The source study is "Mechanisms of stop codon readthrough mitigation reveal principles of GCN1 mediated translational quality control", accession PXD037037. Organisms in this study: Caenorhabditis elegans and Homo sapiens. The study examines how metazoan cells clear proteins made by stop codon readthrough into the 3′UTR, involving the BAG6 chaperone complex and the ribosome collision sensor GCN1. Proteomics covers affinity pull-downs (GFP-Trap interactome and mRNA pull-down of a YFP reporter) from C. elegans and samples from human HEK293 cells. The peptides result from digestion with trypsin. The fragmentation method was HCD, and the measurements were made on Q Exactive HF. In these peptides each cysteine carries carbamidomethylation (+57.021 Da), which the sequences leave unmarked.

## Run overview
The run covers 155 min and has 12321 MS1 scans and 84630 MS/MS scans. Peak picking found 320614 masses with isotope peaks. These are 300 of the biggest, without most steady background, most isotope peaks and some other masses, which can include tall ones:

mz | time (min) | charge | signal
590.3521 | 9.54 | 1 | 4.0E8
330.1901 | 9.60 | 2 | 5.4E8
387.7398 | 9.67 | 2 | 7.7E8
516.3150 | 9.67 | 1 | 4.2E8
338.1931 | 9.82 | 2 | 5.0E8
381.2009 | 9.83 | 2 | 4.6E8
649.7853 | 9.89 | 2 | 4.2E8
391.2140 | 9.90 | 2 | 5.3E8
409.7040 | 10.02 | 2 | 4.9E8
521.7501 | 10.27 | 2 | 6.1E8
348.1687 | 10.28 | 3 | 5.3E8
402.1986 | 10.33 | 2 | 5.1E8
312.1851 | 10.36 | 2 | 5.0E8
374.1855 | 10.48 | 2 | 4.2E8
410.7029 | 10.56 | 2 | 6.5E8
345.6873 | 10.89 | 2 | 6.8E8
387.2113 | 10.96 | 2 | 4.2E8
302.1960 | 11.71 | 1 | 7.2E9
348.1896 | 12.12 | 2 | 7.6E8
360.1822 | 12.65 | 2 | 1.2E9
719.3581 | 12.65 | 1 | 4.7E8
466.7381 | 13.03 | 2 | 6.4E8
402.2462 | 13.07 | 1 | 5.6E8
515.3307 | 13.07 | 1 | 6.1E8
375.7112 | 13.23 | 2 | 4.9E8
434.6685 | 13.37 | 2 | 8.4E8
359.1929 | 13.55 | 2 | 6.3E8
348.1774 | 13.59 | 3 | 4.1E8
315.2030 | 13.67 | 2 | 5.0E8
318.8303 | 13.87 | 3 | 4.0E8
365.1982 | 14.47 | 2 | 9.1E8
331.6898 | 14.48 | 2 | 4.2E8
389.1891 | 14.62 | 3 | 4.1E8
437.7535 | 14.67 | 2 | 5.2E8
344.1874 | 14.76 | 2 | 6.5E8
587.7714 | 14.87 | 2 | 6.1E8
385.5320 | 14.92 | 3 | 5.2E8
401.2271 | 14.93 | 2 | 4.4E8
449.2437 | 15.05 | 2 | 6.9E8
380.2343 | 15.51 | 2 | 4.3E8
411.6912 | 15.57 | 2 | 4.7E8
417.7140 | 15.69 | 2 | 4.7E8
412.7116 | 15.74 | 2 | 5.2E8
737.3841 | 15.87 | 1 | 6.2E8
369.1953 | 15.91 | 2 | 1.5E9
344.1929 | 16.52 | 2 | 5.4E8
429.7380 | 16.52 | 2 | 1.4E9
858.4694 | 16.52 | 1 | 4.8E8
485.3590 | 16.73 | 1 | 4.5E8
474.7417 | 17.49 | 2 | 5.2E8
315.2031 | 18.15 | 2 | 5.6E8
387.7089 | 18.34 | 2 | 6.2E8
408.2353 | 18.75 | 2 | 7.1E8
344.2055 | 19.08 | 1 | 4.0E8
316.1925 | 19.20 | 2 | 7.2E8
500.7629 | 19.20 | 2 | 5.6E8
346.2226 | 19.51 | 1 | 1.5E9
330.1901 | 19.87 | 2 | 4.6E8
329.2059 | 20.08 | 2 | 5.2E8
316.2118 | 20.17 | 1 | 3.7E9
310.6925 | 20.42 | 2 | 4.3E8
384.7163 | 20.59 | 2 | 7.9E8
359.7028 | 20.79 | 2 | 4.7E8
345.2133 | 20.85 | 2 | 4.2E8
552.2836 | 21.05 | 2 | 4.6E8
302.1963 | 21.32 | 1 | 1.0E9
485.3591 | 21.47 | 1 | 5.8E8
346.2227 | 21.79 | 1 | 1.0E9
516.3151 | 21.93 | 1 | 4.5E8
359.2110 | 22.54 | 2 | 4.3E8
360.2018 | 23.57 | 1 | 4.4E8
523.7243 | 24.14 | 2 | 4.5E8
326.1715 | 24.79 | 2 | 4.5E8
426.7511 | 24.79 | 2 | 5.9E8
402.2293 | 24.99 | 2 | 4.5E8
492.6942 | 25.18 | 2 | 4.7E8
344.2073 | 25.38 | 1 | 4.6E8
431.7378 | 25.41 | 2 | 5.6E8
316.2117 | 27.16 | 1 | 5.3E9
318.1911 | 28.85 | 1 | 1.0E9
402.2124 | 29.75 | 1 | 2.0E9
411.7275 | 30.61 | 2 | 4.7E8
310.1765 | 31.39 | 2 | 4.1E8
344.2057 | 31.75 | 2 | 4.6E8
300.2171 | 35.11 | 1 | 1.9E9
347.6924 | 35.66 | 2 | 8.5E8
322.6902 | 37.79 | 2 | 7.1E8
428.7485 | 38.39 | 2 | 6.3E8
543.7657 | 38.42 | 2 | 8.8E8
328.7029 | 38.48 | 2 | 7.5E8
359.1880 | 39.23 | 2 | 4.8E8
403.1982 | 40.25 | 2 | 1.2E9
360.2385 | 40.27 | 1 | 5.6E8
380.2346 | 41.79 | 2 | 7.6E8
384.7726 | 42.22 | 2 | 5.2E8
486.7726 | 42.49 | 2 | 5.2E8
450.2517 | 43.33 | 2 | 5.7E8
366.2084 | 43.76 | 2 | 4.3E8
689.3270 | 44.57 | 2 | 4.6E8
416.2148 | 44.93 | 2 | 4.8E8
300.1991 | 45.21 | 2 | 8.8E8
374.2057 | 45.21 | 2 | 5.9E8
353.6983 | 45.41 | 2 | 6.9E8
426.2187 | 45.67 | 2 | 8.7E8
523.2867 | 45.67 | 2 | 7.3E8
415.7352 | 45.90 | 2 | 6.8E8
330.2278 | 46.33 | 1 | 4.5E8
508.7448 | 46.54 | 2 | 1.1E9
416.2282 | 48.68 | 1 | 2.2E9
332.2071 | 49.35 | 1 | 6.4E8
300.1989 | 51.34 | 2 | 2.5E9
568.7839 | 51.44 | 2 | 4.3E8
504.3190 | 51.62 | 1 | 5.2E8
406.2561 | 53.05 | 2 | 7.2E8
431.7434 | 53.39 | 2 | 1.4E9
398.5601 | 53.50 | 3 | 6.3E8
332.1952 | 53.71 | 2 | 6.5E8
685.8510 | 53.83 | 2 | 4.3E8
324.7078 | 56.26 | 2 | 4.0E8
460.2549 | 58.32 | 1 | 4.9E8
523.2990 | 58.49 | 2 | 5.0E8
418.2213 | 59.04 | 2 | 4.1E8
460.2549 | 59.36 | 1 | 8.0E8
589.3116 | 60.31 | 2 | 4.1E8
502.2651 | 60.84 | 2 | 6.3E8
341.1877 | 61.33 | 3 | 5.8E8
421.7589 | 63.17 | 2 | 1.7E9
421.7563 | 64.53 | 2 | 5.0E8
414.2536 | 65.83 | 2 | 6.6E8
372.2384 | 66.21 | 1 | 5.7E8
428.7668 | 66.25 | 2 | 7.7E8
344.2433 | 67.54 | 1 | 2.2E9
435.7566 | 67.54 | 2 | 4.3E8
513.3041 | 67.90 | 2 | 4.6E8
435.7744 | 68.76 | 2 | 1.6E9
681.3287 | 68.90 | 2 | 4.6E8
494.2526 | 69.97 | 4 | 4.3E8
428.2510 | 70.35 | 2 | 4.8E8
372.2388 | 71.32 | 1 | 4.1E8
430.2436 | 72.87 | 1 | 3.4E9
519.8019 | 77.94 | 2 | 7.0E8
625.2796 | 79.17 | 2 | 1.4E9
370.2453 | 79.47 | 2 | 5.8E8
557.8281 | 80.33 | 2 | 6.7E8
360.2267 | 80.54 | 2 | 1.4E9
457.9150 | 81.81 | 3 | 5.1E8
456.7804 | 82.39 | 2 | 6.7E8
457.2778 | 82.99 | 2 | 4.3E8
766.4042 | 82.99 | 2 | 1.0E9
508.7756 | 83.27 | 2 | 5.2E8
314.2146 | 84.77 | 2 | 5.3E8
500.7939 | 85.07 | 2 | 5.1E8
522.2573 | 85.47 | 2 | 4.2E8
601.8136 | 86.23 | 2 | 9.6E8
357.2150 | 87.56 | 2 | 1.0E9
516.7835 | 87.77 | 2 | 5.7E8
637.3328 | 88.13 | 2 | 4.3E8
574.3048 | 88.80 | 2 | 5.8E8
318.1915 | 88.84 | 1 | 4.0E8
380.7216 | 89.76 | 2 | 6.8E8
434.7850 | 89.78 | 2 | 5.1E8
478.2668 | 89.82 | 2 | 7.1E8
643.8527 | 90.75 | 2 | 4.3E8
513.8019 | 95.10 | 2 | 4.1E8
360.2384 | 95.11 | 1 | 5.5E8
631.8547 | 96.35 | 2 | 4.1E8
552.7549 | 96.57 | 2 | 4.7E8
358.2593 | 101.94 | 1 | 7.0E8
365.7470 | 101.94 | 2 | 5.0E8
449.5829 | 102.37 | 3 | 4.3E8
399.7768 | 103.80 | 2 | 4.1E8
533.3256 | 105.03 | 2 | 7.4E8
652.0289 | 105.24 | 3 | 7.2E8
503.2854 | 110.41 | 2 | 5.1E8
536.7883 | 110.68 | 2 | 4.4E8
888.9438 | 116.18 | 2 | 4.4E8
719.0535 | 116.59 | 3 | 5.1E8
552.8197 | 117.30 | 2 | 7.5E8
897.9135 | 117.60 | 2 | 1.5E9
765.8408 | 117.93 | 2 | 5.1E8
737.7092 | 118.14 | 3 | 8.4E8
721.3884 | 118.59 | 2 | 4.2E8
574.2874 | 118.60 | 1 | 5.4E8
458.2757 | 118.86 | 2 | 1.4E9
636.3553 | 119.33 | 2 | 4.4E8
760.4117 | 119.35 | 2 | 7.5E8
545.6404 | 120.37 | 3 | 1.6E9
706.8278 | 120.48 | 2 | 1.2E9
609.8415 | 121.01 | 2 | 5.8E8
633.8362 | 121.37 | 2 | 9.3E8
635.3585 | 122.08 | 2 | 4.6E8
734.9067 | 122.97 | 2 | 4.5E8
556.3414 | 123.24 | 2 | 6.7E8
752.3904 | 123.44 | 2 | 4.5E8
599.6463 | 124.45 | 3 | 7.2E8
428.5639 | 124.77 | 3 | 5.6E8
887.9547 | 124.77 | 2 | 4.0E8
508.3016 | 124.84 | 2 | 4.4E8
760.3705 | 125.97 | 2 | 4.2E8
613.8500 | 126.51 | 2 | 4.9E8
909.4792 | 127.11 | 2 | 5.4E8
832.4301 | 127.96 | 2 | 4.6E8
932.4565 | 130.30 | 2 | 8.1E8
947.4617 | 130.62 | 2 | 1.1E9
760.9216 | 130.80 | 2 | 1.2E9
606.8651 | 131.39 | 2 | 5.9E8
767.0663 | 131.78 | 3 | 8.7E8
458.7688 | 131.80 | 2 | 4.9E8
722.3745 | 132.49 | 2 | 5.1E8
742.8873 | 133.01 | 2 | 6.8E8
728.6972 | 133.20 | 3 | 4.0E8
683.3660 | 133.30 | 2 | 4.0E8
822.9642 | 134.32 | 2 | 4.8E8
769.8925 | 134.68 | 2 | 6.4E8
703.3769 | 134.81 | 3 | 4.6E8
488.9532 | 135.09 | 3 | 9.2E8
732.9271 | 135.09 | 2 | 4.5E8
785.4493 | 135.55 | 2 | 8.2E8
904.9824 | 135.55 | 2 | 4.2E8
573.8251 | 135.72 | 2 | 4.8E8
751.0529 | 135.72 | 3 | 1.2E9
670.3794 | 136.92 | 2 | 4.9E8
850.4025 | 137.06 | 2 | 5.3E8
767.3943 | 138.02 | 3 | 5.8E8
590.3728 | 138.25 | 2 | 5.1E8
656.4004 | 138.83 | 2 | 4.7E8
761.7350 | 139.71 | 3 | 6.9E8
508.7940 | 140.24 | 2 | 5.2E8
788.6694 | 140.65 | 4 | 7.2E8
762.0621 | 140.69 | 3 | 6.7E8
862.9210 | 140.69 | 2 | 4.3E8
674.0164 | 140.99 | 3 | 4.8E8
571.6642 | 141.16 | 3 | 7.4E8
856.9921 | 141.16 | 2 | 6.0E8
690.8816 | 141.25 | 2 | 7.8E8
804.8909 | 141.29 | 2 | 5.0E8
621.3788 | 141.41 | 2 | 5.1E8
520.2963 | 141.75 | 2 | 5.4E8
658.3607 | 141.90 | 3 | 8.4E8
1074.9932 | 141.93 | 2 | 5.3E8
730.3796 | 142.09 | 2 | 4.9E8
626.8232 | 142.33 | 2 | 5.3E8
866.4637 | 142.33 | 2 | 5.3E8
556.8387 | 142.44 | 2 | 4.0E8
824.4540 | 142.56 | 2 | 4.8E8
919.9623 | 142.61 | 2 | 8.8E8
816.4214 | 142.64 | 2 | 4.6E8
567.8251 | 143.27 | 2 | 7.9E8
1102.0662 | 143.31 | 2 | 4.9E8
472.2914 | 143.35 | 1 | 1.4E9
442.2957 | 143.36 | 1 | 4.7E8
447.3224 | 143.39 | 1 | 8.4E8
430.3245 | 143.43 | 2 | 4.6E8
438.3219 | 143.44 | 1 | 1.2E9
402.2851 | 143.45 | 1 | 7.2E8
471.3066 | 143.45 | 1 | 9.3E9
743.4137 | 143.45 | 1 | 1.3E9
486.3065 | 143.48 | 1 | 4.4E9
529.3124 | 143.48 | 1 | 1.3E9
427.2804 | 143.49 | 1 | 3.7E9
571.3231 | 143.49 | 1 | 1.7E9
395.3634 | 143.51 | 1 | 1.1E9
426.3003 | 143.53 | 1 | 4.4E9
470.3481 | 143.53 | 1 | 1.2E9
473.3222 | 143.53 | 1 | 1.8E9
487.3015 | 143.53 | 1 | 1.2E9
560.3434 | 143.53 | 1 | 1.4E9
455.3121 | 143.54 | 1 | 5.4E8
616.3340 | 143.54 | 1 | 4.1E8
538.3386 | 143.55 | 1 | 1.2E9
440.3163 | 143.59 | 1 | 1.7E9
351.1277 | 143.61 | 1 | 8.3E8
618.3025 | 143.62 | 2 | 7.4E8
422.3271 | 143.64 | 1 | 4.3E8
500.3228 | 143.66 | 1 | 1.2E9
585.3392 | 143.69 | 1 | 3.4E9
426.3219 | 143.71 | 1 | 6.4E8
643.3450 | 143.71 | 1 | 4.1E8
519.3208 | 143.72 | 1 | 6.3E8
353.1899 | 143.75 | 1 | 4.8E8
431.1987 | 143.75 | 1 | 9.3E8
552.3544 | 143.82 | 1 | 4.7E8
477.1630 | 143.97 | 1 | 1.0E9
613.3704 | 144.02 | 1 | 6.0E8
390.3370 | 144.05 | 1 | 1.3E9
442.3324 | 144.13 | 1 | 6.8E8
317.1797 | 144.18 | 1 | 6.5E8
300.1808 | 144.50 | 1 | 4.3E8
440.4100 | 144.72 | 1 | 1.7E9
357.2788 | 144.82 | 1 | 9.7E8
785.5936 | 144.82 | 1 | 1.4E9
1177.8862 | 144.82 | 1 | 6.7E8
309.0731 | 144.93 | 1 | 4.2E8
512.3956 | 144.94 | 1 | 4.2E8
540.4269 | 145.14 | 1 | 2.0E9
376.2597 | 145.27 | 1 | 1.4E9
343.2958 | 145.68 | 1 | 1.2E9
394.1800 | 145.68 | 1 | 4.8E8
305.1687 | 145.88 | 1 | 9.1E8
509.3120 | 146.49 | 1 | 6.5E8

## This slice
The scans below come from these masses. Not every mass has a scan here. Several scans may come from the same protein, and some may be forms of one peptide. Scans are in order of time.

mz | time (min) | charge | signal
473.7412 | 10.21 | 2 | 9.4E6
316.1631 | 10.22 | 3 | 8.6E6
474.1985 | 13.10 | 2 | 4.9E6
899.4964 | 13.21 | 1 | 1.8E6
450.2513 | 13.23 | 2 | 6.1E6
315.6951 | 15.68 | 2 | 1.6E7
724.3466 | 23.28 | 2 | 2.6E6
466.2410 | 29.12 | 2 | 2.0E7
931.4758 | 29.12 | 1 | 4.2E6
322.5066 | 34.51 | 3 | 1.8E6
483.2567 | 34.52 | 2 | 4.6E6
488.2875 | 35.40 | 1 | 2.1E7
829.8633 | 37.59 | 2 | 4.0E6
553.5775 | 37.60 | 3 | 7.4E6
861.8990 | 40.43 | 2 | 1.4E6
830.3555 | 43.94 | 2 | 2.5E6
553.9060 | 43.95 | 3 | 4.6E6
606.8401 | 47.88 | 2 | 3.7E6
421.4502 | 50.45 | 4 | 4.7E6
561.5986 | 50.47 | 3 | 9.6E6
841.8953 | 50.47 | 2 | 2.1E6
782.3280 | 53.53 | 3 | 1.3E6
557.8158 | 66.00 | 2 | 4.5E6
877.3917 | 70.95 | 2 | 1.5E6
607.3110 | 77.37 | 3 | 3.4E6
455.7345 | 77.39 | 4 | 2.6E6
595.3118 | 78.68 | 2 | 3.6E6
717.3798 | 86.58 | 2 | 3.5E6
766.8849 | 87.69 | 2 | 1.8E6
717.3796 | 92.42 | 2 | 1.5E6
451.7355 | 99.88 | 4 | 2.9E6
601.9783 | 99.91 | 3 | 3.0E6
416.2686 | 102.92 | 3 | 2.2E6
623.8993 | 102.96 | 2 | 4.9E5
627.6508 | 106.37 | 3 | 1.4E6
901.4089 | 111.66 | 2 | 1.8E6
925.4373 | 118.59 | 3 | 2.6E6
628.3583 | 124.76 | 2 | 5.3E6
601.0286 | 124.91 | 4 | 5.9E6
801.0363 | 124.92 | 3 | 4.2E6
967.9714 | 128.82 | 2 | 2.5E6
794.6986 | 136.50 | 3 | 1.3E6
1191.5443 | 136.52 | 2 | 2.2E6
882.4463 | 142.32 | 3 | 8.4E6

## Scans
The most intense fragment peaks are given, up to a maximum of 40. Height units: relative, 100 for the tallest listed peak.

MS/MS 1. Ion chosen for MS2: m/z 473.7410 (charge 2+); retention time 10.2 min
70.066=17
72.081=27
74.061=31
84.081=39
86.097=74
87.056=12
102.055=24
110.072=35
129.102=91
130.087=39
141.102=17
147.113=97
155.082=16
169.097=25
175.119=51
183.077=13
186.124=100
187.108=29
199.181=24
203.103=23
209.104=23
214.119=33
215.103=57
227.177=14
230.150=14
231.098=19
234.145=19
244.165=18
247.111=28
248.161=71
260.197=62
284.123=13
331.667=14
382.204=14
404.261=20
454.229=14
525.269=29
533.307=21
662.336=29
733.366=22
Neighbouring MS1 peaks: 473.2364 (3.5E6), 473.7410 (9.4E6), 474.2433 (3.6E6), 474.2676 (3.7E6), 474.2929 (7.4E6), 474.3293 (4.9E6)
Top candidate: NVAHAGYSK
Confidence: 0.99
Source protein: ATP-dependent RNA helicase glh-1 (glh-1, P34689)
What each peak is: [(72.081, "Imm-V"), (84.081, "Imm-K-NH3"), (87.056, "a1"), (110.072, "Imm-H"), (129.102, "y1-H2O"), (130.087, "y1-NH3"), (147.113, "y1"), (186.124, "a2"), (214.119, "b2"), (234.145, "y2"), (331.667, "y6(2+)"), (454.229, "y4"), (525.269, "y5"), (733.366, "y7")]

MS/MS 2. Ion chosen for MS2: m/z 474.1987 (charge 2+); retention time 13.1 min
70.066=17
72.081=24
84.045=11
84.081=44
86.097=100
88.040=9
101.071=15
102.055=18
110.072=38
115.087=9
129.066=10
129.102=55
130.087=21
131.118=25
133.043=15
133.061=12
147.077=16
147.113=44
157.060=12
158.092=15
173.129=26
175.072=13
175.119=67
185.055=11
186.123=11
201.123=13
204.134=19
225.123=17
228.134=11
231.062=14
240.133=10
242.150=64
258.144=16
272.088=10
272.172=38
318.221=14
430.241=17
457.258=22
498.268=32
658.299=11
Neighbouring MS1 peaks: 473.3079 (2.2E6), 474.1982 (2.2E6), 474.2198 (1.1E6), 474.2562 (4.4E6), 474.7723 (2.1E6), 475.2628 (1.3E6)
Top candidate: SSDCPEPR
Confidence: 0.99
Source protein: ATP-dependent RNA helicase glh-1 (glh-1, P34689)
What each peak is: [(70.066, "Imm-P"), (84.045, "Imm-E-H2O"), (88.040, "Imm-D"), (102.055, "Imm-E"), (133.043, "Imm-C(cam)"), (147.077, "a2"), (157.060, "b2-H2O"), (158.092, "y1-NH3"), (175.072, "b2"), (175.119, "y1"), (272.088, "b3-H2O"), (272.172, "y2"), (498.268, "y4"), (658.299, "y5")]

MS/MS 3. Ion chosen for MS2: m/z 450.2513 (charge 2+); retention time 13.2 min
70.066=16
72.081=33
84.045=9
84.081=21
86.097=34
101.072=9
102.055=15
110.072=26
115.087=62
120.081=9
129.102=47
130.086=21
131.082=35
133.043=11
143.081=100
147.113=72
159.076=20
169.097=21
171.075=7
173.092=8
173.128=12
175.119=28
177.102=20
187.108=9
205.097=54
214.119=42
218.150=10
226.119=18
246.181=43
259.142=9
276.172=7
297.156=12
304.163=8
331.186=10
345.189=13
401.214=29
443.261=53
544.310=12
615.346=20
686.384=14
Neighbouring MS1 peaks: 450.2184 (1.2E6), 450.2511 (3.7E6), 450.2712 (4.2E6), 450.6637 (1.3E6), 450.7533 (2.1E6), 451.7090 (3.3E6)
Top candidate: AAAAATPQAK
Confidence: 0.99
Source protein: RRM domain-containing protein (nifk-1, Q22135)
What each peak is: [(70.066, "Imm-P"), (84.045, "Imm-Q-NH3"), (84.081, "Imm-K-NH3"), (101.072, "Imm-Q"), (115.087, "a2"), (129.102, "y1-H2O"), (130.086, "y1-NH3"), (143.081, "b2"), (147.113, "y1"), (173.092, "internal AT"), (214.119, "b3"), (218.150, "y2"), (226.119, "internal PQ"), (297.156, "internal PQA"), (443.261, "y4"), (544.310, "y5"), (615.346, "y6"), (686.384, "y7")]

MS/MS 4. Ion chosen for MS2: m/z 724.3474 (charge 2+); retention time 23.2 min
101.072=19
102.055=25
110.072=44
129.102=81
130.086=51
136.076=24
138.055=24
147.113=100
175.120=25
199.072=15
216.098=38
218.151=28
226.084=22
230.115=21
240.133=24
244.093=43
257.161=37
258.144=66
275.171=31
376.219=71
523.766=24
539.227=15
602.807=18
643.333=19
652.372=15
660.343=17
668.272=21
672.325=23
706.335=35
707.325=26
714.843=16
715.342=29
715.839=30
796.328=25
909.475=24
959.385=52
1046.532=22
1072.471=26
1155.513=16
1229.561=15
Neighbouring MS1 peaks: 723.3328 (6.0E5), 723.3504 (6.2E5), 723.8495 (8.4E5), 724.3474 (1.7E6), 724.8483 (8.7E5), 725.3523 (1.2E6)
Top candidate: NEGTHEQYITQK
Confidence: 0.99
Source protein: ATP-dependent RNA helicase A (rha-1, Q22307)
What each peak is: [(101.072, "Imm-Q"), (102.055, "Imm-E"), (110.072, "Imm-H"), (129.102, "y1-H2O"), (130.086, "y1-NH3"), (136.076, "Imm-Y"), (147.113, "y1"), (216.098, "a2"), (226.084, "b2-H2O"), (230.115, "internal TQ"), (244.093, "b2"), (257.161, "y2-H2O"), (258.144, "y2-NH3"), (275.171, "y2"), (376.219, "y3"), (523.766, "y8(2+)"), (539.227, "b5"), (602.807, "y10(2+)"), (652.372, "y5"), (668.272, "b6"), (715.342, "parent-H2O(2+)"), (715.839, "parent-NH3(2+)"), (796.328, "b7"), (909.475, "y7"), (959.385, "b8"), (1046.532, "y8"), (1072.471, "b9"), (1155.513, "b10-H2O")]

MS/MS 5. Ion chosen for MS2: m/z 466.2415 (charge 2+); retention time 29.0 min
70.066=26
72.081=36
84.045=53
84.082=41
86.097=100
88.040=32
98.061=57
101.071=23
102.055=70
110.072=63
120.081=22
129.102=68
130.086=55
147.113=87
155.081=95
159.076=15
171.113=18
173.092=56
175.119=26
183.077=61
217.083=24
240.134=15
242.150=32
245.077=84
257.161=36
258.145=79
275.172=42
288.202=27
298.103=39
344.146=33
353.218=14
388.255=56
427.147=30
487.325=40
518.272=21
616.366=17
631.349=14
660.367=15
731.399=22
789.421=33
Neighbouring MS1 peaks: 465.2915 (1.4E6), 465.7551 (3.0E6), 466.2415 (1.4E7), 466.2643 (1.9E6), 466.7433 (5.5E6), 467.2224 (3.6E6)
Top candidate: EADEVLQK
Confidence: 0.99
Source protein: Major facilitator superfamily (MFS) profile domain-containing protein (CELE_Y82E9BR.16, Q9BKR9)
What each peak is: [(72.081, "Imm-V"), (84.045, "Imm-E-H2O"), (84.082, "Imm-K-NH3"), (86.097, "Imm-L/I"), (88.040, "Imm-D"), (101.071, "Imm-Q"), (102.055, "a1"), (129.102, "y1-H2O"), (130.086, "y1-NH3"), (147.113, "y1"), (173.092, "a2"), (183.077, "b2-H2O"), (217.083, "internal DE-CO"), (242.150, "internal LQ"), (245.077, "internal DE"), (257.161, "y2-H2O"), (258.145, "y2-NH3"), (275.172, "y2"), (298.103, "b3-H2O"), (344.146, "internal DEV"), (388.255, "y3"), (427.147, "b4-H2O"), (487.325, "y4"), (616.366, "y5"), (731.399, "y6")]

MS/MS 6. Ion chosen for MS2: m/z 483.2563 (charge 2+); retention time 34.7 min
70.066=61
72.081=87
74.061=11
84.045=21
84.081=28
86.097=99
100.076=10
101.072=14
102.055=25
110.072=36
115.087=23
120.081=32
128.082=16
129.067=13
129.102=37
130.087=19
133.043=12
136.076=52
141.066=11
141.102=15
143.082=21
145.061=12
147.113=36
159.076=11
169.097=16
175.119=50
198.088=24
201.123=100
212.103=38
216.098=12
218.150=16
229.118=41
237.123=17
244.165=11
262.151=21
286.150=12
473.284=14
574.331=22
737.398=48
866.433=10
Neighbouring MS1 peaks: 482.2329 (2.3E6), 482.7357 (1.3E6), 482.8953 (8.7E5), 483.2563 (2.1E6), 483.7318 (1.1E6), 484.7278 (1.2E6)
Top candidate: VEYTAVQR
Confidence: 0.99
Source protein: Major facilitator superfamily (MFS) profile domain-containing protein (CELE_Y82E9BR.16, Q9BKR9)
What each peak is: [(72.081, "Imm-V"), (74.061, "Imm-T"), (84.045, "Imm-E-H2O"), (101.072, "Imm-Q"), (102.055, "Imm-E"), (136.076, "Imm-Y"), (175.119, "y1"), (201.123, "a2"), (229.118, "b2"), (286.150, "y2-NH3"), (473.284, "y4"), (574.331, "y5"), (737.398, "y6"), (866.433, "y7")]

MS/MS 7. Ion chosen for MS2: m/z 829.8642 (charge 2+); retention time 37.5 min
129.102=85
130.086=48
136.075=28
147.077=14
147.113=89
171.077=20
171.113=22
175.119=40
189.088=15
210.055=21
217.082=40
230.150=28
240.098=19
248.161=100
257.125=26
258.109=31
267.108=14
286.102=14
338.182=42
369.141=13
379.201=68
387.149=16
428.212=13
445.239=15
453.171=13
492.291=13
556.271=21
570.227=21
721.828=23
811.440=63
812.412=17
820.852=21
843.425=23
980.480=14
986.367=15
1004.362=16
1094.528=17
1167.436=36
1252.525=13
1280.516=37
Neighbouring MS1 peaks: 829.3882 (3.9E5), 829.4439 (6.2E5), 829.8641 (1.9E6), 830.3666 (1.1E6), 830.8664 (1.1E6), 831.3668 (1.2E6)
Top candidate: TDSTCNHSTYIMTK
Confidence: 0.99
Source protein: UPF0375 protein ule-4 (ule-4, O62053)
What each peak is: [(129.102, "y1-H2O"), (130.086, "y1-NH3"), (136.075, "Imm-Y"), (147.113, "y1"), (189.088, "a2"), (217.082, "b2"), (230.150, "y2-H2O"), (248.161, "y2"), (286.102, "b3-H2O"), (379.201, "y3"), (387.149, "b4-H2O"), (492.291, "y4"), (721.828, "y12(2+)"), (820.852, "parent-H2O(2+)"), (843.425, "y7"), (980.480, "y8"), (986.367, "b9-H2O"), (1004.362, "b9"), (1094.528, "y9"), (1167.436, "b10"), (1252.525, "a11"), (1280.516, "b11")]

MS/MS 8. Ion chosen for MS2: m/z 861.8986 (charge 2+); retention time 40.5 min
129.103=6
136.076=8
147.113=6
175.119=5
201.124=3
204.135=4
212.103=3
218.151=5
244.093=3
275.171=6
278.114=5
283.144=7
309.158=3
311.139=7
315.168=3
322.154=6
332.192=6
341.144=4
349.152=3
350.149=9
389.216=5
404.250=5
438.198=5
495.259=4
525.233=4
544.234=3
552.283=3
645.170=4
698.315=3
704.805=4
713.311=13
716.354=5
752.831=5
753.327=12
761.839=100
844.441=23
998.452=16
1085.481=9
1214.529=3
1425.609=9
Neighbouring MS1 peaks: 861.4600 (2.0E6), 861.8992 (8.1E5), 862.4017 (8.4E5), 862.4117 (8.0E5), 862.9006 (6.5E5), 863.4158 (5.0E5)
Top candidate: VTPPNESPSN[Deamidated]GVAHCR
Confidence: 0.40
Source protein: UPF0375 protein ule-4 (ule-4, O62053), if the peptide is right
What each peak is: [(175.119, "y1"), (201.124, "b2"), (212.103, "internal PN"), (244.093, "internal NE"), (309.158, "internal PPN"), (341.144, "internal PNE"), (438.198, "internal PPNE"), (525.233, "y4-H2O"), (704.805, "y13-NH3(2+)"), (713.311, "y13(2+)"), (752.831, "y14-H2O(2+)"), (753.327, "y14-NH3(2+)"), (761.839, "y14(2+)"), (998.452, "y9"), (1085.481, "y10"), (1214.529, "y11"), (1425.609, "y13")]

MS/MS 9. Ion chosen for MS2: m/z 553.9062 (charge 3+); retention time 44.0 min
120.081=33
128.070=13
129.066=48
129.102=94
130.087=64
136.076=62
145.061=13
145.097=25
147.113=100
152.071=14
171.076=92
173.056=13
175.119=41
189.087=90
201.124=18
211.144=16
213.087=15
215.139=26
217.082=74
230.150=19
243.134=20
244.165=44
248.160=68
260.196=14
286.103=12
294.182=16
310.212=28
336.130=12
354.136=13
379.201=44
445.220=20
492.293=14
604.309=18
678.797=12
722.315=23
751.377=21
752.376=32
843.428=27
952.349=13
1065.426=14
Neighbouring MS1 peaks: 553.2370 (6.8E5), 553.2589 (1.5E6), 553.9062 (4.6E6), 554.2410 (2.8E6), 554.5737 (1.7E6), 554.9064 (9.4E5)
Against scan 7, the neutral mass is about 0.98 Da heavier. Recurring here: that scan's b2, y1, y2, y3 and y7. Shifted by that mass, divided by the ion's charge: that scan's y12(2+) to 722.315.
Top candidate: TDSTCN[Deamidated]HSTYIMTK
Confidence: 0.95
Source protein: UPF0375 protein ule-4 (ule-4, O62053)
What each peak is: [(129.102, "y1-H2O"), (130.087, "y1-NH3"), (136.076, "Imm-Y"), (147.113, "y1"), (189.087, "a2"), (217.082, "b2"), (230.150, "y2-H2O"), (248.160, "y2"), (286.103, "b3-H2O"), (379.201, "y3"), (678.797, "y11(2+)"), (722.315, "y12(2+)"), (843.428, "y7")]

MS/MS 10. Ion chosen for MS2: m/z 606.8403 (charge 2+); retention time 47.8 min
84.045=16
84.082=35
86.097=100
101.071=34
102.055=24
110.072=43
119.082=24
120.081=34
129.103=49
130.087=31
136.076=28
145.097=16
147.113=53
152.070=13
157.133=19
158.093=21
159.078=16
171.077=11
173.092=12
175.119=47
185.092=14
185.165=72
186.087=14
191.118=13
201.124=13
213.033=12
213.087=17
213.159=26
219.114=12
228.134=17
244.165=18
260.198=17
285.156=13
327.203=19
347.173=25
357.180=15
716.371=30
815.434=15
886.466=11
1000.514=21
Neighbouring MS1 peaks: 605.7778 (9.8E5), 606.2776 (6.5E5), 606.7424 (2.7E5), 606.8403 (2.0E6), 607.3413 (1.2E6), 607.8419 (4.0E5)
Top candidate: VLNAVNNNNLK
Confidence: 0.99
Source protein: Serine carboxypeptidase ctsa-1.2 (ctsa-1.2, P52715)
What each peak is: [(84.082, "Imm-K-NH3"), (86.097, "Imm-L/I"), (129.103, "y1-H2O"), (130.087, "y1-NH3"), (147.113, "y1"), (185.165, "a2"), (213.159, "b2"), (260.198, "y2"), (285.156, "internal NAV"), (327.203, "b3"), (716.371, "y6"), (815.434, "y7"), (886.466, "y8"), (1000.514, "y9")]

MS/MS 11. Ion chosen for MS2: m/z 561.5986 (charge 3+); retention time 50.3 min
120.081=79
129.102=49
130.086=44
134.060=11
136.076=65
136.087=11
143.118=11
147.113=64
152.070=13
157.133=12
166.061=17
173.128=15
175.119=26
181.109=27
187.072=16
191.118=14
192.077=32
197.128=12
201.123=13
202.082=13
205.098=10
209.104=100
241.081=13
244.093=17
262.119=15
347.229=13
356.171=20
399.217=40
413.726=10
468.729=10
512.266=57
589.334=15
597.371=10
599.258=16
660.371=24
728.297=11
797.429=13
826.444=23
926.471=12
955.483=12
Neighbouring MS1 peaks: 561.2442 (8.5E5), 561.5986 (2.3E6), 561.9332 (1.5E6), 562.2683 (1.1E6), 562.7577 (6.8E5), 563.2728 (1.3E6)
Top candidate: AHFGGEEEGGDHLSIK
Confidence: 0.99
Source protein: K Homology domain-containing protein (nova-1, A0A4V0ILI5)
What each peak is: [(120.081, "Imm-F"), (129.102, "y1-H2O"), (130.086, "y1-NH3"), (147.113, "y1"), (173.128, "internal LS-CO"), (181.109, "a2"), (187.072, "internal GE"), (201.123, "internal LS"), (205.098, "internal FG"), (209.104, "b2"), (244.093, "internal GGE"), (262.119, "internal FGG"), (347.229, "y3"), (356.171, "b3"), (413.726, "y8(2+)"), (597.371, "y5"), (599.258, "b6"), (728.297, "b7"), (826.444, "y8"), (955.483, "y9")]

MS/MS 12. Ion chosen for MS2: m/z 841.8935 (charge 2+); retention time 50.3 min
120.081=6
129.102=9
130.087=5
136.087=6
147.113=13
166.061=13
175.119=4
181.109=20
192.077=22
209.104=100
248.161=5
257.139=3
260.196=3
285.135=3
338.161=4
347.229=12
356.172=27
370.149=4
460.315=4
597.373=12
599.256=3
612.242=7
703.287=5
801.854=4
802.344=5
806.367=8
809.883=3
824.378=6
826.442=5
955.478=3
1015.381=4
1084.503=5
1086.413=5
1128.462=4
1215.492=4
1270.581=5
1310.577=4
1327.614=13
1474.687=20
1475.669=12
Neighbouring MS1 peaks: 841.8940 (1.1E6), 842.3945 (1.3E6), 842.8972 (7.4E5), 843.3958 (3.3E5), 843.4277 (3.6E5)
Same neutral mass as scan 11, in a different charge state and at about the same time. The peaks in common include scan 11's b2, b3, b6, y1, y3, y5, y8 and y9.
Top candidate: AHFGGEEEGGDHLSIK
Confidence: 0.99
Source protein: K Homology domain-containing protein (nova-1, A0A4V0ILI5)
What each peak is: [(120.081, "Imm-F"), (129.102, "y1-H2O"), (130.087, "y1-NH3"), (147.113, "y1"), (181.109, "a2"), (209.104, "b2"), (257.139, "internal HF-CO"), (260.196, "y2"), (285.135, "internal HF"), (338.161, "b3-H2O"), (347.229, "y3"), (356.172, "b3"), (460.315, "y4"), (597.373, "y5"), (599.256, "b6"), (612.242, "b12(2+)"), (703.287, "b14-H2O(2+)"), (806.367, "y15(2+)"), (826.442, "y8"), (955.478, "y9"), (1086.413, "b11"), (1270.581, "y12"), (1310.577, "y13-NH3"), (1327.614, "y13"), (1474.687, "y14")]

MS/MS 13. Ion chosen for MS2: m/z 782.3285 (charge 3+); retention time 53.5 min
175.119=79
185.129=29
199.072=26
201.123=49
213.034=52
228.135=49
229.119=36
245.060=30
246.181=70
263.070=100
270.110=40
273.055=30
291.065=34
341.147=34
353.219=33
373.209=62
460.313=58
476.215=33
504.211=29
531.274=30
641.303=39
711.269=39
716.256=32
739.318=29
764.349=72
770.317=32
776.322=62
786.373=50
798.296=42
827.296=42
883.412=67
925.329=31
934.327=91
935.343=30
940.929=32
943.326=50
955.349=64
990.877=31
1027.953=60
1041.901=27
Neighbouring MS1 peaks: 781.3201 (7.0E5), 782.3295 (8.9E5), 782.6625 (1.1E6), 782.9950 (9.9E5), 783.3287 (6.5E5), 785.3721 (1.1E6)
Top candidate: ECSSDGHTERCEYTGDLTVK via the M+1 peak
Confidence: 0.80
Source protein: UPF0375 protein ule-4 (ule-4, O62053), if the peptide is right
What each peak is: [(246.181, "y2"), (460.313, "y4"), (716.256, "b12-NH3(2+)"), (776.322, "parent-NH3(3+)"), (786.373, "y13(2+)"), (883.412, "y15(2+)"), (934.327, "b16-NH3(2+)"), (940.929, "y16(2+)"), (990.877, "b17-NH3(2+)"), (1027.953, "y18(2+)")]

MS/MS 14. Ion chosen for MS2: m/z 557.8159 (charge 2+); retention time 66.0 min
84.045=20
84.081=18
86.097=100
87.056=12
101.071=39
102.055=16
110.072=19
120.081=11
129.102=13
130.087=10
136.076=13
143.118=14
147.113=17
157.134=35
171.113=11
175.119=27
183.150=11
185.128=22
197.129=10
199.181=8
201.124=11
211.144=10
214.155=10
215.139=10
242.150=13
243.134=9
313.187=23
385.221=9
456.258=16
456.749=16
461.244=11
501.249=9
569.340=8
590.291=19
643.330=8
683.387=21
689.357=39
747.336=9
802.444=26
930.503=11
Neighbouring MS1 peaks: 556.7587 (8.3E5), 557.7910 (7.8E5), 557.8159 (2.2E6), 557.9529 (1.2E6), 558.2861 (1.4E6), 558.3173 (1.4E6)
Top candidate: ALQIVEQASR
Confidence: 0.99
Source protein: Large ribosomal subunit protein uL15m (mrpl-15, Q9BPN6)
What each peak is: [(84.045, "Imm-E-H2O"), (86.097, "Imm-L/I"), (101.071, "Imm-Q"), (102.055, "Imm-E"), (157.134, "a2"), (175.119, "y1"), (185.128, "b2"), (214.155, "internal LQ-CO"), (242.150, "internal LQ"), (313.187, "b3"), (456.749, "y8-H2O(2+)"), (461.244, "y4"), (590.291, "y5"), (689.357, "y6"), (802.444, "y7"), (930.503, "y8")]
Further peaks fit a co-eluting peptide: RLDAINLENNETNR/3 at m/z 557.95, with b3 385.221, b4 456.258, b5 569.340, b6 683.387, y6 747.336

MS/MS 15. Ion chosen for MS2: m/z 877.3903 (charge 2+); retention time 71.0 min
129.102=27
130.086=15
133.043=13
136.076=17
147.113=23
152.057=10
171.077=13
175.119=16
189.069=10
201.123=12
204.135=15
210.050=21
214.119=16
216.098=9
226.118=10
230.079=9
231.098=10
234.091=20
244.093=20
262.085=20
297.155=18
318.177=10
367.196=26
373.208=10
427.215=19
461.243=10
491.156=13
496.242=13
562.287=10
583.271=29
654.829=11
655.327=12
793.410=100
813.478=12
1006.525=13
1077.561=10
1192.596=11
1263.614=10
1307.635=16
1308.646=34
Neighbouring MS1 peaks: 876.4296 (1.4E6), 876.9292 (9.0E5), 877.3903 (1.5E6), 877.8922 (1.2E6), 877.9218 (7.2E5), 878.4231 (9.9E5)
Top candidate: CTNDADANVPISEYGK
Confidence: 0.99
Source protein: Major facilitator superfamily (MFS) profile domain-containing protein (CELE_Y82E9BR.16, Q9BKR9)
What each peak is: [(129.102, "y1-H2O"), (130.086, "y1-NH3"), (133.043, "a1"), (136.076, "Imm-Y"), (147.113, "y1"), (201.123, "internal IS"), (204.135, "y2"), (214.119, "internal NV"), (216.098, "internal TN"), (230.079, "internal ND"), (234.091, "a2"), (262.085, "b2"), (367.196, "y3"), (491.156, "b4"), (496.242, "y4"), (583.271, "y5"), (793.410, "y7"), (1006.525, "y9"), (1077.561, "y10"), (1192.596, "y11"), (1263.614, "y12")]

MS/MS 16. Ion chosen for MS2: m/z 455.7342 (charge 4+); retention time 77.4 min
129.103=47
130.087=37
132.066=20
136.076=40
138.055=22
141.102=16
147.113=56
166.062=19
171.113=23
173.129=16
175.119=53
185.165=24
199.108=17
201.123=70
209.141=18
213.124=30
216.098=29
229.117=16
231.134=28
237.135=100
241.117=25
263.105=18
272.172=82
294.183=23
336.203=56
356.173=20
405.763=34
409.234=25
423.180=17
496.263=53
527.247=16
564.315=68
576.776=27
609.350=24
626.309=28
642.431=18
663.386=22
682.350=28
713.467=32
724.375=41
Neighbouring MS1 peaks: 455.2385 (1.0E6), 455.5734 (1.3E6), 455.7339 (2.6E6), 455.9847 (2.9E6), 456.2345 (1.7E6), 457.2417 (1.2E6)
Top candidate: VHVIDVSQAM[Oxidation]DLSHPR
Confidence: 0.99
Source protein: Serine/threonine-protein kinase RIO3 (riok-3, P34649)
What each peak is: [(173.129, "internal LS-CO"), (175.119, "y1"), (201.123, "internal LS"), (209.141, "a2"), (216.098, "internal SQ"), (229.117, "internal ID"), (237.135, "b2"), (272.172, "y2"), (336.203, "b3"), (409.234, "y3"), (496.263, "y4"), (527.247, "y9-NH3(2+)"), (564.315, "b5"), (609.350, "y5"), (663.386, "b6"), (724.375, "y6")]

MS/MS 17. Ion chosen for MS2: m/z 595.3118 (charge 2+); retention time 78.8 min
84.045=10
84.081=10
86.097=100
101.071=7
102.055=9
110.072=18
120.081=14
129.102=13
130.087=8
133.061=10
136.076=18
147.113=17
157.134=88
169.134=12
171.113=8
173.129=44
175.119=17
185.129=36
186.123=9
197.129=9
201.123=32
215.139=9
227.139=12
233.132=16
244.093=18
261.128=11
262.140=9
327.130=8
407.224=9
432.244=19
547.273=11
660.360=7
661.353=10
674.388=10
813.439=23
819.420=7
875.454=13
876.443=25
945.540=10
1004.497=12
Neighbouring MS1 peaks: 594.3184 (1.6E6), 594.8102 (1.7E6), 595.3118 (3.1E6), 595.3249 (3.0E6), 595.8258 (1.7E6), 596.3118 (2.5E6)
Top candidate: AIEGSALDGLDK via the M+1 peak
Confidence: 0.99
Source protein: Catechol O-methyltransferase domain-containing protein 1 (comt-3, Q965W3)
What each peak is: [(84.045, "Imm-E-H2O"), (84.081, "Imm-K-NH3"), (86.097, "Imm-L/I"), (102.055, "Imm-E"), (129.102, "y1-H2O"), (130.087, "y1-NH3"), (147.113, "y1"), (157.134, "a2"), (171.113, "internal GL"), (185.129, "b2"), (262.140, "y2"), (432.244, "y4"), (547.273, "y5"), (660.360, "y6"), (875.454, "y9"), (1004.497, "y10")]

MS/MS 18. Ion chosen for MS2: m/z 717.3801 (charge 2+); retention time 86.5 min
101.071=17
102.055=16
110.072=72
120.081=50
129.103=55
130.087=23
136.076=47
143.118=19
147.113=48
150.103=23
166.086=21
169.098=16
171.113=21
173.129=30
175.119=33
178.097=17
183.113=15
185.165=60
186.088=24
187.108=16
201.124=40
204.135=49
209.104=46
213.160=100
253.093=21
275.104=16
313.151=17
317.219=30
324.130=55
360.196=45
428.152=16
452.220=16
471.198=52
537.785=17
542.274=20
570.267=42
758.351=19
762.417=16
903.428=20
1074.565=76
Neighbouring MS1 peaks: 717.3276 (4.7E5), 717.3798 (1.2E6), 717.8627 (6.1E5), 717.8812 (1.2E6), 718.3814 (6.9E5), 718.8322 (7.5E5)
Top candidate: IVM[Oxidation]PNTSAGMVIGK
Confidence: 0.90
Source protein: K Homology domain-containing protein (nova-1, A0A4V0ILI5)
What each peak is: [(129.103, "y1-H2O"), (130.087, "y1-NH3"), (147.113, "y1"), (185.165, "a2"), (187.108, "y2-NH3"), (204.135, "y2"), (213.160, "b2"), (313.151, "internal PNT"), (317.219, "y3"), (360.196, "b3"), (537.785, "y11(2+)"), (762.417, "y8"), (1074.565, "y11")]

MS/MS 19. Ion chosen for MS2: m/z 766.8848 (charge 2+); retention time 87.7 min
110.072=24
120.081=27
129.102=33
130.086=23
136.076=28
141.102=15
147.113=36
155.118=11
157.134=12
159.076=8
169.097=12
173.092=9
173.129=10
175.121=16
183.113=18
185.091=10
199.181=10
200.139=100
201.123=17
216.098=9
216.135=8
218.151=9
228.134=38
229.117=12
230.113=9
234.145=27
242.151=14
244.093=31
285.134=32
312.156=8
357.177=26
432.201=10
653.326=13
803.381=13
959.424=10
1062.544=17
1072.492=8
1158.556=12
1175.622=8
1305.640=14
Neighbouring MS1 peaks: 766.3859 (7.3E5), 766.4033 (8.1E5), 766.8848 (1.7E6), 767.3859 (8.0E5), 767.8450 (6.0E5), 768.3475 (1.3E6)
Top candidate: NIFTEDHSELISK
Confidence: 0.90
Source protein: Cell death protein 4 (ced-4, P30429)
What each peak is: [(110.072, "Imm-H"), (120.081, "Imm-F"), (129.102, "y1-H2O"), (130.086, "y1-NH3"), (147.113, "y1"), (173.129, "internal IS-CO"), (183.113, "internal IS-H2O"), (200.139, "a2"), (201.123, "internal IS"), (216.135, "y2-H2O"), (228.134, "b2"), (234.145, "y2"), (653.326, "y11(2+)"), (1158.556, "y10"), (1305.640, "y11")]

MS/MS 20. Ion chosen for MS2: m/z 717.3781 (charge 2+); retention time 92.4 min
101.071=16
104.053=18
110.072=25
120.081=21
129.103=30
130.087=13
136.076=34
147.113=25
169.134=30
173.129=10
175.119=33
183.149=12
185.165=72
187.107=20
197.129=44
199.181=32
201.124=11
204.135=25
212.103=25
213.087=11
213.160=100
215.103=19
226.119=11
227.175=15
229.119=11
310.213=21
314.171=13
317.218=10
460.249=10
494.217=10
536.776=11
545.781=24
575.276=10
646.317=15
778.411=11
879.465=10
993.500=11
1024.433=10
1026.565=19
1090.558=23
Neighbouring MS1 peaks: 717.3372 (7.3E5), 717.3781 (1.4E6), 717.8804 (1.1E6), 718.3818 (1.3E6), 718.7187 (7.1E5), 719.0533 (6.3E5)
The same precursor as scan 18, but 6 min later. A modification may sit on another residue here, which would move the fragments between the two sites. Recurring here: scan 18's b2, y1, y2 and y3.
Top candidate: IVMPNTSAGM[Oxidation]VIGK
Confidence: 0.99
Source protein: K Homology domain-containing protein (nova-1, A0A4V0ILI5)
What each peak is: [(104.053, "Imm-M"), (129.103, "y1-H2O"), (130.087, "y1-NH3"), (147.113, "y1"), (185.165, "a2"), (187.107, "y2-NH3"), (204.135, "y2"), (212.103, "internal PN"), (213.160, "b2"), (317.218, "y3"), (536.776, "y11-H2O(2+)"), (545.781, "y11(2+)"), (778.411, "y8"), (879.465, "y9"), (993.500, "y10"), (1026.565, "y11-CH4SO"), (1090.558, "y11")]

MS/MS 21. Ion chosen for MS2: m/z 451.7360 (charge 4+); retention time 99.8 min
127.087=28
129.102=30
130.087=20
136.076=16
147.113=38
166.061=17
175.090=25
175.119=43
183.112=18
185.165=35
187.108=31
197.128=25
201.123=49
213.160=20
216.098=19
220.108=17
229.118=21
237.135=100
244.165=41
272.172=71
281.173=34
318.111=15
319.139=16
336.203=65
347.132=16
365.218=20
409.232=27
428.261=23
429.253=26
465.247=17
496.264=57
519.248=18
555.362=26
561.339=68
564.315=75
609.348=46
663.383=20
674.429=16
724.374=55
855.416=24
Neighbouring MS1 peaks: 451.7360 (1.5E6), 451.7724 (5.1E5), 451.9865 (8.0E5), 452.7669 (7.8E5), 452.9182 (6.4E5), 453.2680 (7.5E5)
Compared with scan 16, this peptide measures about 15.99 Da lighter. The peaks in common include scan 16's b5, b6, y1, y2, y3, y4, y5 and y6.
Top candidate: VHVIDVSQAMDLSHPR
Confidence: 0.99
Source protein: Serine/threonine-protein kinase RIO3 (riok-3, P34649)
What each peak is: [(175.119, "y1"), (183.112, "internal LS-H2O"), (185.165, "internal VI-CO"), (187.108, "internal VS"), (201.123, "internal LS"), (213.160, "internal VI"), (216.098, "internal SQ"), (229.118, "internal ID"), (237.135, "b2"), (272.172, "y2"), (318.111, "internal AMD"), (336.203, "b3"), (409.232, "y3"), (465.247, "internal HVID"), (496.264, "y4"), (519.248, "y9-NH3(2+)"), (564.315, "b5"), (609.348, "y5"), (663.383, "b6"), (724.374, "y6"), (855.416, "y7")]

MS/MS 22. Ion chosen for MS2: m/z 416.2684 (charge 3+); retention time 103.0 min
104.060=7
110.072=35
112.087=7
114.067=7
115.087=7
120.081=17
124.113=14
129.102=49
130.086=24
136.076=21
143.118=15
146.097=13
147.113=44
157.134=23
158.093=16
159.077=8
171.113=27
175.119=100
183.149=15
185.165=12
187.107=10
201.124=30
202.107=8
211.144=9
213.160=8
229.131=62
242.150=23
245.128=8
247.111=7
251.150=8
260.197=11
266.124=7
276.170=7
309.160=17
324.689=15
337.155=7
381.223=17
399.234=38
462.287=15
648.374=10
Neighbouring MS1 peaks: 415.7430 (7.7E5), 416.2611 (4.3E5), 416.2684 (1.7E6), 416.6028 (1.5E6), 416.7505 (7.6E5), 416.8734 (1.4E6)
Top candidate: IPLHQIALTIK
Confidence: 0.90
Source protein: ATP-dependent RNA helicase A (rha-1, Q22307)
What each peak is: [(110.072, "Imm-H"), (129.102, "y1-H2O"), (130.086, "y1-NH3"), (147.113, "y1"), (183.149, "a2"), (211.144, "b2"), (260.197, "y2"), (462.287, "y8(2+)")]

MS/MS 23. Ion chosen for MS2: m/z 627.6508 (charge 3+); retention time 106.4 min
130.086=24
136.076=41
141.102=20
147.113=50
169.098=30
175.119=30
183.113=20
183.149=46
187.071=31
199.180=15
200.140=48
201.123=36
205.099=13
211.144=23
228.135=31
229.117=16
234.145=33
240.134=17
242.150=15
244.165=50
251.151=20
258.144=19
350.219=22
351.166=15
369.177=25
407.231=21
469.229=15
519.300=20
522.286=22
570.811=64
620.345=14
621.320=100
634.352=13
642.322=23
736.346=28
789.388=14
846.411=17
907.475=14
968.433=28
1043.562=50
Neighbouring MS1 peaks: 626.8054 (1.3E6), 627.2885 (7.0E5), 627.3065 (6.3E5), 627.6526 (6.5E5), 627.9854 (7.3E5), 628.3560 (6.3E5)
Top candidate: DIREQFGCQIQVYPK
Confidence: 0.99
Source protein: K Homology domain-containing protein (nova-1, A0A4V0ILI5)
What each peak is: [(130.086, "y1-NH3"), (136.076, "Imm-Y"), (147.113, "y1"), (201.123, "a2"), (229.117, "b2"), (244.165, "y2"), (407.231, "y3"), (634.352, "y5"), (642.322, "b5"), (789.388, "b6"), (846.411, "b7")]

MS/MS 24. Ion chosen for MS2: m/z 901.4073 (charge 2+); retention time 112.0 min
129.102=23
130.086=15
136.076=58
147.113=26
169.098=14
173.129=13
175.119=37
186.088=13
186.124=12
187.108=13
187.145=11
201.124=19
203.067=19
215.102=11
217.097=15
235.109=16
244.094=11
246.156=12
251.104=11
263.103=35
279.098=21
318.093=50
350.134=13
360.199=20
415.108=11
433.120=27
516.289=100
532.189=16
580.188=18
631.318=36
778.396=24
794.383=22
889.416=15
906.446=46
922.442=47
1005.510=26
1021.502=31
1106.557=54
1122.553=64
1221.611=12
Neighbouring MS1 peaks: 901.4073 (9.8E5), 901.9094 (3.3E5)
Top candidate: not identified

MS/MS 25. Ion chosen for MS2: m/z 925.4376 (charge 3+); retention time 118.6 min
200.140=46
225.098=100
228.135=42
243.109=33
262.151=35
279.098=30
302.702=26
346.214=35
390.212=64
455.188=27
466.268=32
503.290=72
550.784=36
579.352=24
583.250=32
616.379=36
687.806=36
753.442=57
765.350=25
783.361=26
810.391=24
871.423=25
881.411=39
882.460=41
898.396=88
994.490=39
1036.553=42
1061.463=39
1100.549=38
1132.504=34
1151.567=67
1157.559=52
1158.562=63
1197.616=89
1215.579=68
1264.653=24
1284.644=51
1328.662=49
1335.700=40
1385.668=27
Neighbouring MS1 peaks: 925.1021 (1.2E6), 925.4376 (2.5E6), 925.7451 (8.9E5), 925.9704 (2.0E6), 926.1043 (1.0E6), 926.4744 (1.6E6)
Top candidate: unidentified

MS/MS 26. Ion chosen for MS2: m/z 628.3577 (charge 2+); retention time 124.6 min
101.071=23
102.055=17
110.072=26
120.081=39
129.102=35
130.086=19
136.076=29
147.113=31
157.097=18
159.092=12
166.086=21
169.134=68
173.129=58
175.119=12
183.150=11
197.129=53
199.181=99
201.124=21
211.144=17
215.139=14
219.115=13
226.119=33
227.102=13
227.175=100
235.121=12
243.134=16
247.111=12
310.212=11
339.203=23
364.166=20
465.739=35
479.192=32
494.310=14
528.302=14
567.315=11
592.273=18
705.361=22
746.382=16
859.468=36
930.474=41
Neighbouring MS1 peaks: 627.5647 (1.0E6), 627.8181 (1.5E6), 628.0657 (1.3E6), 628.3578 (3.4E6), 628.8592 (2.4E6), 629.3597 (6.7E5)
Top candidate: TVPVLLENGWK
Confidence: 0.90
Source protein: Uncharacterized protein C06E1.9 (C06E1.9, P34304)
What each peak is: [(102.055, "Imm-E"), (129.102, "y1-H2O"), (130.086, "y1-NH3"), (147.113, "y1"), (159.092, "Imm-W"), (173.129, "a2"), (201.124, "b2"), (528.302, "y9(2+)"), (746.382, "y6"), (859.468, "y7")]

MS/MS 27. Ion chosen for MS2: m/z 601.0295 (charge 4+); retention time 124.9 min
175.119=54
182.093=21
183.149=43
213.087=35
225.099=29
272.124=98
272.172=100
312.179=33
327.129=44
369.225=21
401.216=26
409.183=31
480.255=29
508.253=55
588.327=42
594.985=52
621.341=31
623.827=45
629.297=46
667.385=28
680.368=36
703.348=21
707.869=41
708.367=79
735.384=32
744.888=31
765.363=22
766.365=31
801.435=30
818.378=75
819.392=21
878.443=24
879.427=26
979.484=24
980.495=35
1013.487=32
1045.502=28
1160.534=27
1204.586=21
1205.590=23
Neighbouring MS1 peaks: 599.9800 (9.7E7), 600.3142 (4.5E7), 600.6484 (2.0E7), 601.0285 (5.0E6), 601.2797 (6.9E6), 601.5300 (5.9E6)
Top candidate: GVDHVINYDMPDNIDDYIHR
Confidence: 0.99
Source protein: ATP-dependent RNA helicase glh-1 (glh-1, P34689) (or a close relative)
What each peak is: [(175.119, "y1"), (272.124, "b3"), (312.179, "y2"), (327.129, "internal PDN"), (409.183, "b4"), (480.255, "a5"), (508.253, "b5"), (588.327, "y4"), (621.341, "b6"), (629.297, "y10(2+)"), (703.348, "y5"), (735.384, "b7"), (818.378, "y6"), (1013.487, "b9"), (1045.502, "y8"), (1160.534, "y9")]

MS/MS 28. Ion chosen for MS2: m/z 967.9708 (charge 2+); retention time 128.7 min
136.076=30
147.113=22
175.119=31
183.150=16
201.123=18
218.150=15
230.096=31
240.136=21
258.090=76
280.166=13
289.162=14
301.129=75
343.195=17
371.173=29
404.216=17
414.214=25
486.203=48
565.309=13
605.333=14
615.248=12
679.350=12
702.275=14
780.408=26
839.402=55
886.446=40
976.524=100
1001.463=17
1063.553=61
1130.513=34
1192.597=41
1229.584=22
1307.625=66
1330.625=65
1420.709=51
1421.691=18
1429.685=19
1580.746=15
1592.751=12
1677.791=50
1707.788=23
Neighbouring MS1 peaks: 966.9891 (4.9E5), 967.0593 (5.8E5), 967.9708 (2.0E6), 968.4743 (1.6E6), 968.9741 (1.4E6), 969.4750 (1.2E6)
Top candidate: GTVPCLDESPVTNYLNR
Confidence: 0.99
Source protein: Serine carboxypeptidase ctsa-1.2 (ctsa-1.2, P52715)
What each peak is: [(136.076, "Imm-Y"), (175.119, "y1"), (201.123, "internal TV"), (230.096, "internal PC-CO"), (240.136, "b3-H2O"), (258.090, "internal PC"), (289.162, "y2"), (371.173, "internal PCL"), (486.203, "internal PCLD"), (565.309, "y4"), (615.248, "internal PCLDE"), (679.350, "y5"), (702.275, "internal PCLDES"), (780.408, "y6"), (839.402, "y14(2+)"), (976.524, "y8"), (1063.553, "y9"), (1192.597, "y10"), (1307.625, "y11"), (1420.709, "y12"), (1580.746, "y13"), (1677.791, "y14")]

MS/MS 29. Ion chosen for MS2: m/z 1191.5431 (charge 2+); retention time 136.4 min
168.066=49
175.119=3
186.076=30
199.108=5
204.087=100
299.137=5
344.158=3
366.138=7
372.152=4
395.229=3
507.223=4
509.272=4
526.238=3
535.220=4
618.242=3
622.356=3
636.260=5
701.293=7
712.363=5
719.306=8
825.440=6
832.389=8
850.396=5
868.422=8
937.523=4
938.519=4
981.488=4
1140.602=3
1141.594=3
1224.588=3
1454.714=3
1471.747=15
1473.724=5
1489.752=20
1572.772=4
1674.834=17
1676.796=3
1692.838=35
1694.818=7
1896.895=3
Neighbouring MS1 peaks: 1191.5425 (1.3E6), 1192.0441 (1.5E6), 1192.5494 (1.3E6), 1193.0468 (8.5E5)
Top candidate: EPYYTTLLN[Glycan:HexNAc2Hex3]FTK
Confidence: 0.90
Source protein: Major facilitator superfamily (MFS) profile domain-containing protein (CELE_Y82E9BR.16, Q9BKR9)
What each peak is: [(168.066, "HexNAc-2H2O"), (186.076, "HexNAc-H2O"), (199.108, "a2"), (204.087, "HexNAc"), (366.138, "HexHexNAc"), (372.152, "b3-H2O"), (395.229, "y3"), (509.272, "y4"), (535.220, "b4-H2O"), (622.356, "y5"), (636.260, "b5-H2O"), (850.396, "b7-H2O"), (868.422, "b7"), (937.523, "y8"), (938.519, "y8 M+1"), (981.488, "b8"), (1224.588, "b10-H2O"), (1489.752, "Y0"), (1692.838, "Y1")]

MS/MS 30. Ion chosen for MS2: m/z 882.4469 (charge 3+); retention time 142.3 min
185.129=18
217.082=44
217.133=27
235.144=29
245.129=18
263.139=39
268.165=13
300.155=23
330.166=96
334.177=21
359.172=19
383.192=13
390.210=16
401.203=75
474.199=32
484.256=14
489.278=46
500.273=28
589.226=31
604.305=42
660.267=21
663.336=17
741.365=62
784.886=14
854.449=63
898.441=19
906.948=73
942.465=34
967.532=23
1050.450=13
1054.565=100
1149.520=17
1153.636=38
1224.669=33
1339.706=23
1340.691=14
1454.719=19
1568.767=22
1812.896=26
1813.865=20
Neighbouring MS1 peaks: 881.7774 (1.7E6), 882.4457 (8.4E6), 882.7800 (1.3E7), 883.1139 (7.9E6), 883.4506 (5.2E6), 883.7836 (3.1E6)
Top candidate: TDLAVYVAPFNDDAVSILHDVNTR
Confidence: 0.99
Source protein: Nicalin (nra-2, A5JYX8)
What each peak is: [(185.129, "internal LA"), (217.082, "b2"), (217.133, "internal PF-CO"), (235.144, "internal VY-CO"), (245.129, "internal PF"), (263.139, "internal VY"), (268.165, "internal VAP"), (300.155, "internal DLA"), (330.166, "b3"), (334.177, "internal AVY"), (359.172, "internal PFN"), (383.192, "b4-H2O"), (390.210, "y3"), (401.203, "b4"), (474.199, "internal PFND"), (489.278, "y4"), (500.273, "b5"), (589.226, "internal PFNDD"), (604.305, "y5"), (660.267, "internal PFNDDA"), (663.336, "b6"), (741.365, "y6"), (784.886, "y14(2+)"), (854.449, "y7"), (898.441, "y16-NH3(2+)"), (906.948, "y16(2+)"), (942.465, "y17(2+)"), (967.532, "y8"), (1054.565, "y9"), (1153.636, "y10"), (1224.669, "y11"), (1339.706, "y12"), (1454.719, "y13"), (1568.767, "y14"), (1812.896, "y16")]

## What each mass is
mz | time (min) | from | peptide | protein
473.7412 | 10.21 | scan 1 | NVAHAGYSK | glh-1
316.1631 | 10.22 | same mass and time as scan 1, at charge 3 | NVAHAGYSK | glh-1
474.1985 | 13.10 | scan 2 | SSDCPEPR | glh-1
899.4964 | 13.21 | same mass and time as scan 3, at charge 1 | AAAAATPQAK | nifk-1
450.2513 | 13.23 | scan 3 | AAAAATPQAK | nifk-1
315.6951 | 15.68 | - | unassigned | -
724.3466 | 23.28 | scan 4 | NEGTHEQYITQK | rha-1
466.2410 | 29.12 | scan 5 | EADEVLQK | Major facilitator superfamily (MFS) profile domain-containing protein (Q9BKR9)
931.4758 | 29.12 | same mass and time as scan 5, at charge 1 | EADEVLQK | Major facilitator superfamily (MFS) profile domain-containing protein (Q9BKR9)
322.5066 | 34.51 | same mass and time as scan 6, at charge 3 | VEYTAVQR | Major facilitator superfamily (MFS) profile domain-containing protein (Q9BKR9)
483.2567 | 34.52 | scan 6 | VEYTAVQR | Major facilitator superfamily (MFS) profile domain-containing protein (Q9BKR9)
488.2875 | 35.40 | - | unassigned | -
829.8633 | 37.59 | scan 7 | TDSTCNHSTYIMTK | ule-4
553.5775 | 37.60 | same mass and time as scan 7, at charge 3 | TDSTCNHSTYIMTK | ule-4
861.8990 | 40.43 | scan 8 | VTPPNESPSN[Deamidated]GVAHCR (only a guess) | ule-4, if the peptide is right
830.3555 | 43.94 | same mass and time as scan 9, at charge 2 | TDSTCN[Deamidated]HSTYIMTK | ule-4
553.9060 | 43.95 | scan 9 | TDSTCN[Deamidated]HSTYIMTK | ule-4
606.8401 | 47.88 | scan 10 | VLNAVNNNNLK | ctsa-1.2
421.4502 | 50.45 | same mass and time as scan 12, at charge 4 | AHFGGEEEGGDHLSIK | nova-1
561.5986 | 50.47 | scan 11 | AHFGGEEEGGDHLSIK | nova-1
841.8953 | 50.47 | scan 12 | AHFGGEEEGGDHLSIK | nova-1
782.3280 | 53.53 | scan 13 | ECSSDGHTERCEYTGDLTVK via the M+1 peak (uncertain) | ule-4, if the peptide is right
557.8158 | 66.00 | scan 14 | ALQIVEQASR | mrpl-15
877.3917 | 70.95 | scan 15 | CTNDADANVPISEYGK | Major facilitator superfamily (MFS) profile domain-containing protein (Q9BKR9)
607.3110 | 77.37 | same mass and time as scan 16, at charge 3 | VHVIDVSQAM[Oxidation]DLSHPR | riok-3
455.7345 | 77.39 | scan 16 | VHVIDVSQAM[Oxidation]DLSHPR | riok-3
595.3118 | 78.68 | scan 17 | AIEGSALDGLDK via the M+1 peak | comt-3
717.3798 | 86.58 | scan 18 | IVM[Oxidation]PNTSAGMVIGK | nova-1
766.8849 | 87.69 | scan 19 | NIFTEDHSELISK | ced-4
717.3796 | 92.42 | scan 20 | IVMPNTSAGM[Oxidation]VIGK | nova-1
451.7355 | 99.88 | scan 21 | VHVIDVSQAMDLSHPR | riok-3
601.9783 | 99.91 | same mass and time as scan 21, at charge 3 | VHVIDVSQAMDLSHPR | riok-3
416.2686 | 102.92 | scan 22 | IPLHQIALTIK | rha-1
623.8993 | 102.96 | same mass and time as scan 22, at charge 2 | IPLHQIALTIK | rha-1
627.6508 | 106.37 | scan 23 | DIREQFGCQIQVYPK | nova-1
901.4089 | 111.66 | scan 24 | unassigned | -
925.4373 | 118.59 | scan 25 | unassigned | -
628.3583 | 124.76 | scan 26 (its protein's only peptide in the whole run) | TVPVLLENGWK | C06E1.9 (rests on one peptide)
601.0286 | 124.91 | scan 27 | GVDHVINYDMPDNIDDYIHR | glh-1 (or a close relative)
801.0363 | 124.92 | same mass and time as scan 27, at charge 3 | GVDHVINYDMPDNIDDYIHR | glh-1 (or a close relative)
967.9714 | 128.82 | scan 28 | GTVPCLDESPVTNYLNR | ctsa-1.2
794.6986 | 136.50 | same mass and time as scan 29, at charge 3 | EPYYTTLLN[Glycan:HexNAc2Hex3]FTK | Major facilitator superfamily (MFS) profile domain-containing protein (Q9BKR9)
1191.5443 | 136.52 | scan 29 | EPYYTTLLN[Glycan:HexNAc2Hex3]FTK | Major facilitator superfamily (MFS) profile domain-containing protein (Q9BKR9)
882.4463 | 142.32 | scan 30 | TDLAVYVAPFNDDAVSILHDVNTR | nra-2

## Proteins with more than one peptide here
- Scans 1, 2 and 27: 3 peptides of ATP-dependent RNA helicase glh-1 (glh-1, P34689). These scans cover residues 170-177, 355-363 and 674-693 of its 763 residues. 1 of the peptides could also come from a close relative.
- Scans 4 and 22: 2 peptides of ATP-dependent RNA helicase A (rha-1, Q22307). These scans cover residues 136-147 and 805-815 of its 1301 residues.
- Scans 5, 6, 15 and 29: 4 peptides of Major facilitator superfamily (MFS) profile domain-containing protein (CELE_Y82E9BR.16, Q9BKR9). These scans cover residues 60-87, 115-122 and 311-318 of its 575 residues.
- Scans 10 and 28: 2 peptides of Serine carboxypeptidase ctsa-1.2 (ctsa-1.2, P52715). These scans cover residues 304-320 and 358-368 of its 454 residues.
- Scans 11, 12, 18, 20 and 23: 3 peptides of K Homology domain-containing protein (nova-1, A0A4V0ILI5). These scans cover residues 34-49, 142-155 and 162-176 of its 417 residues.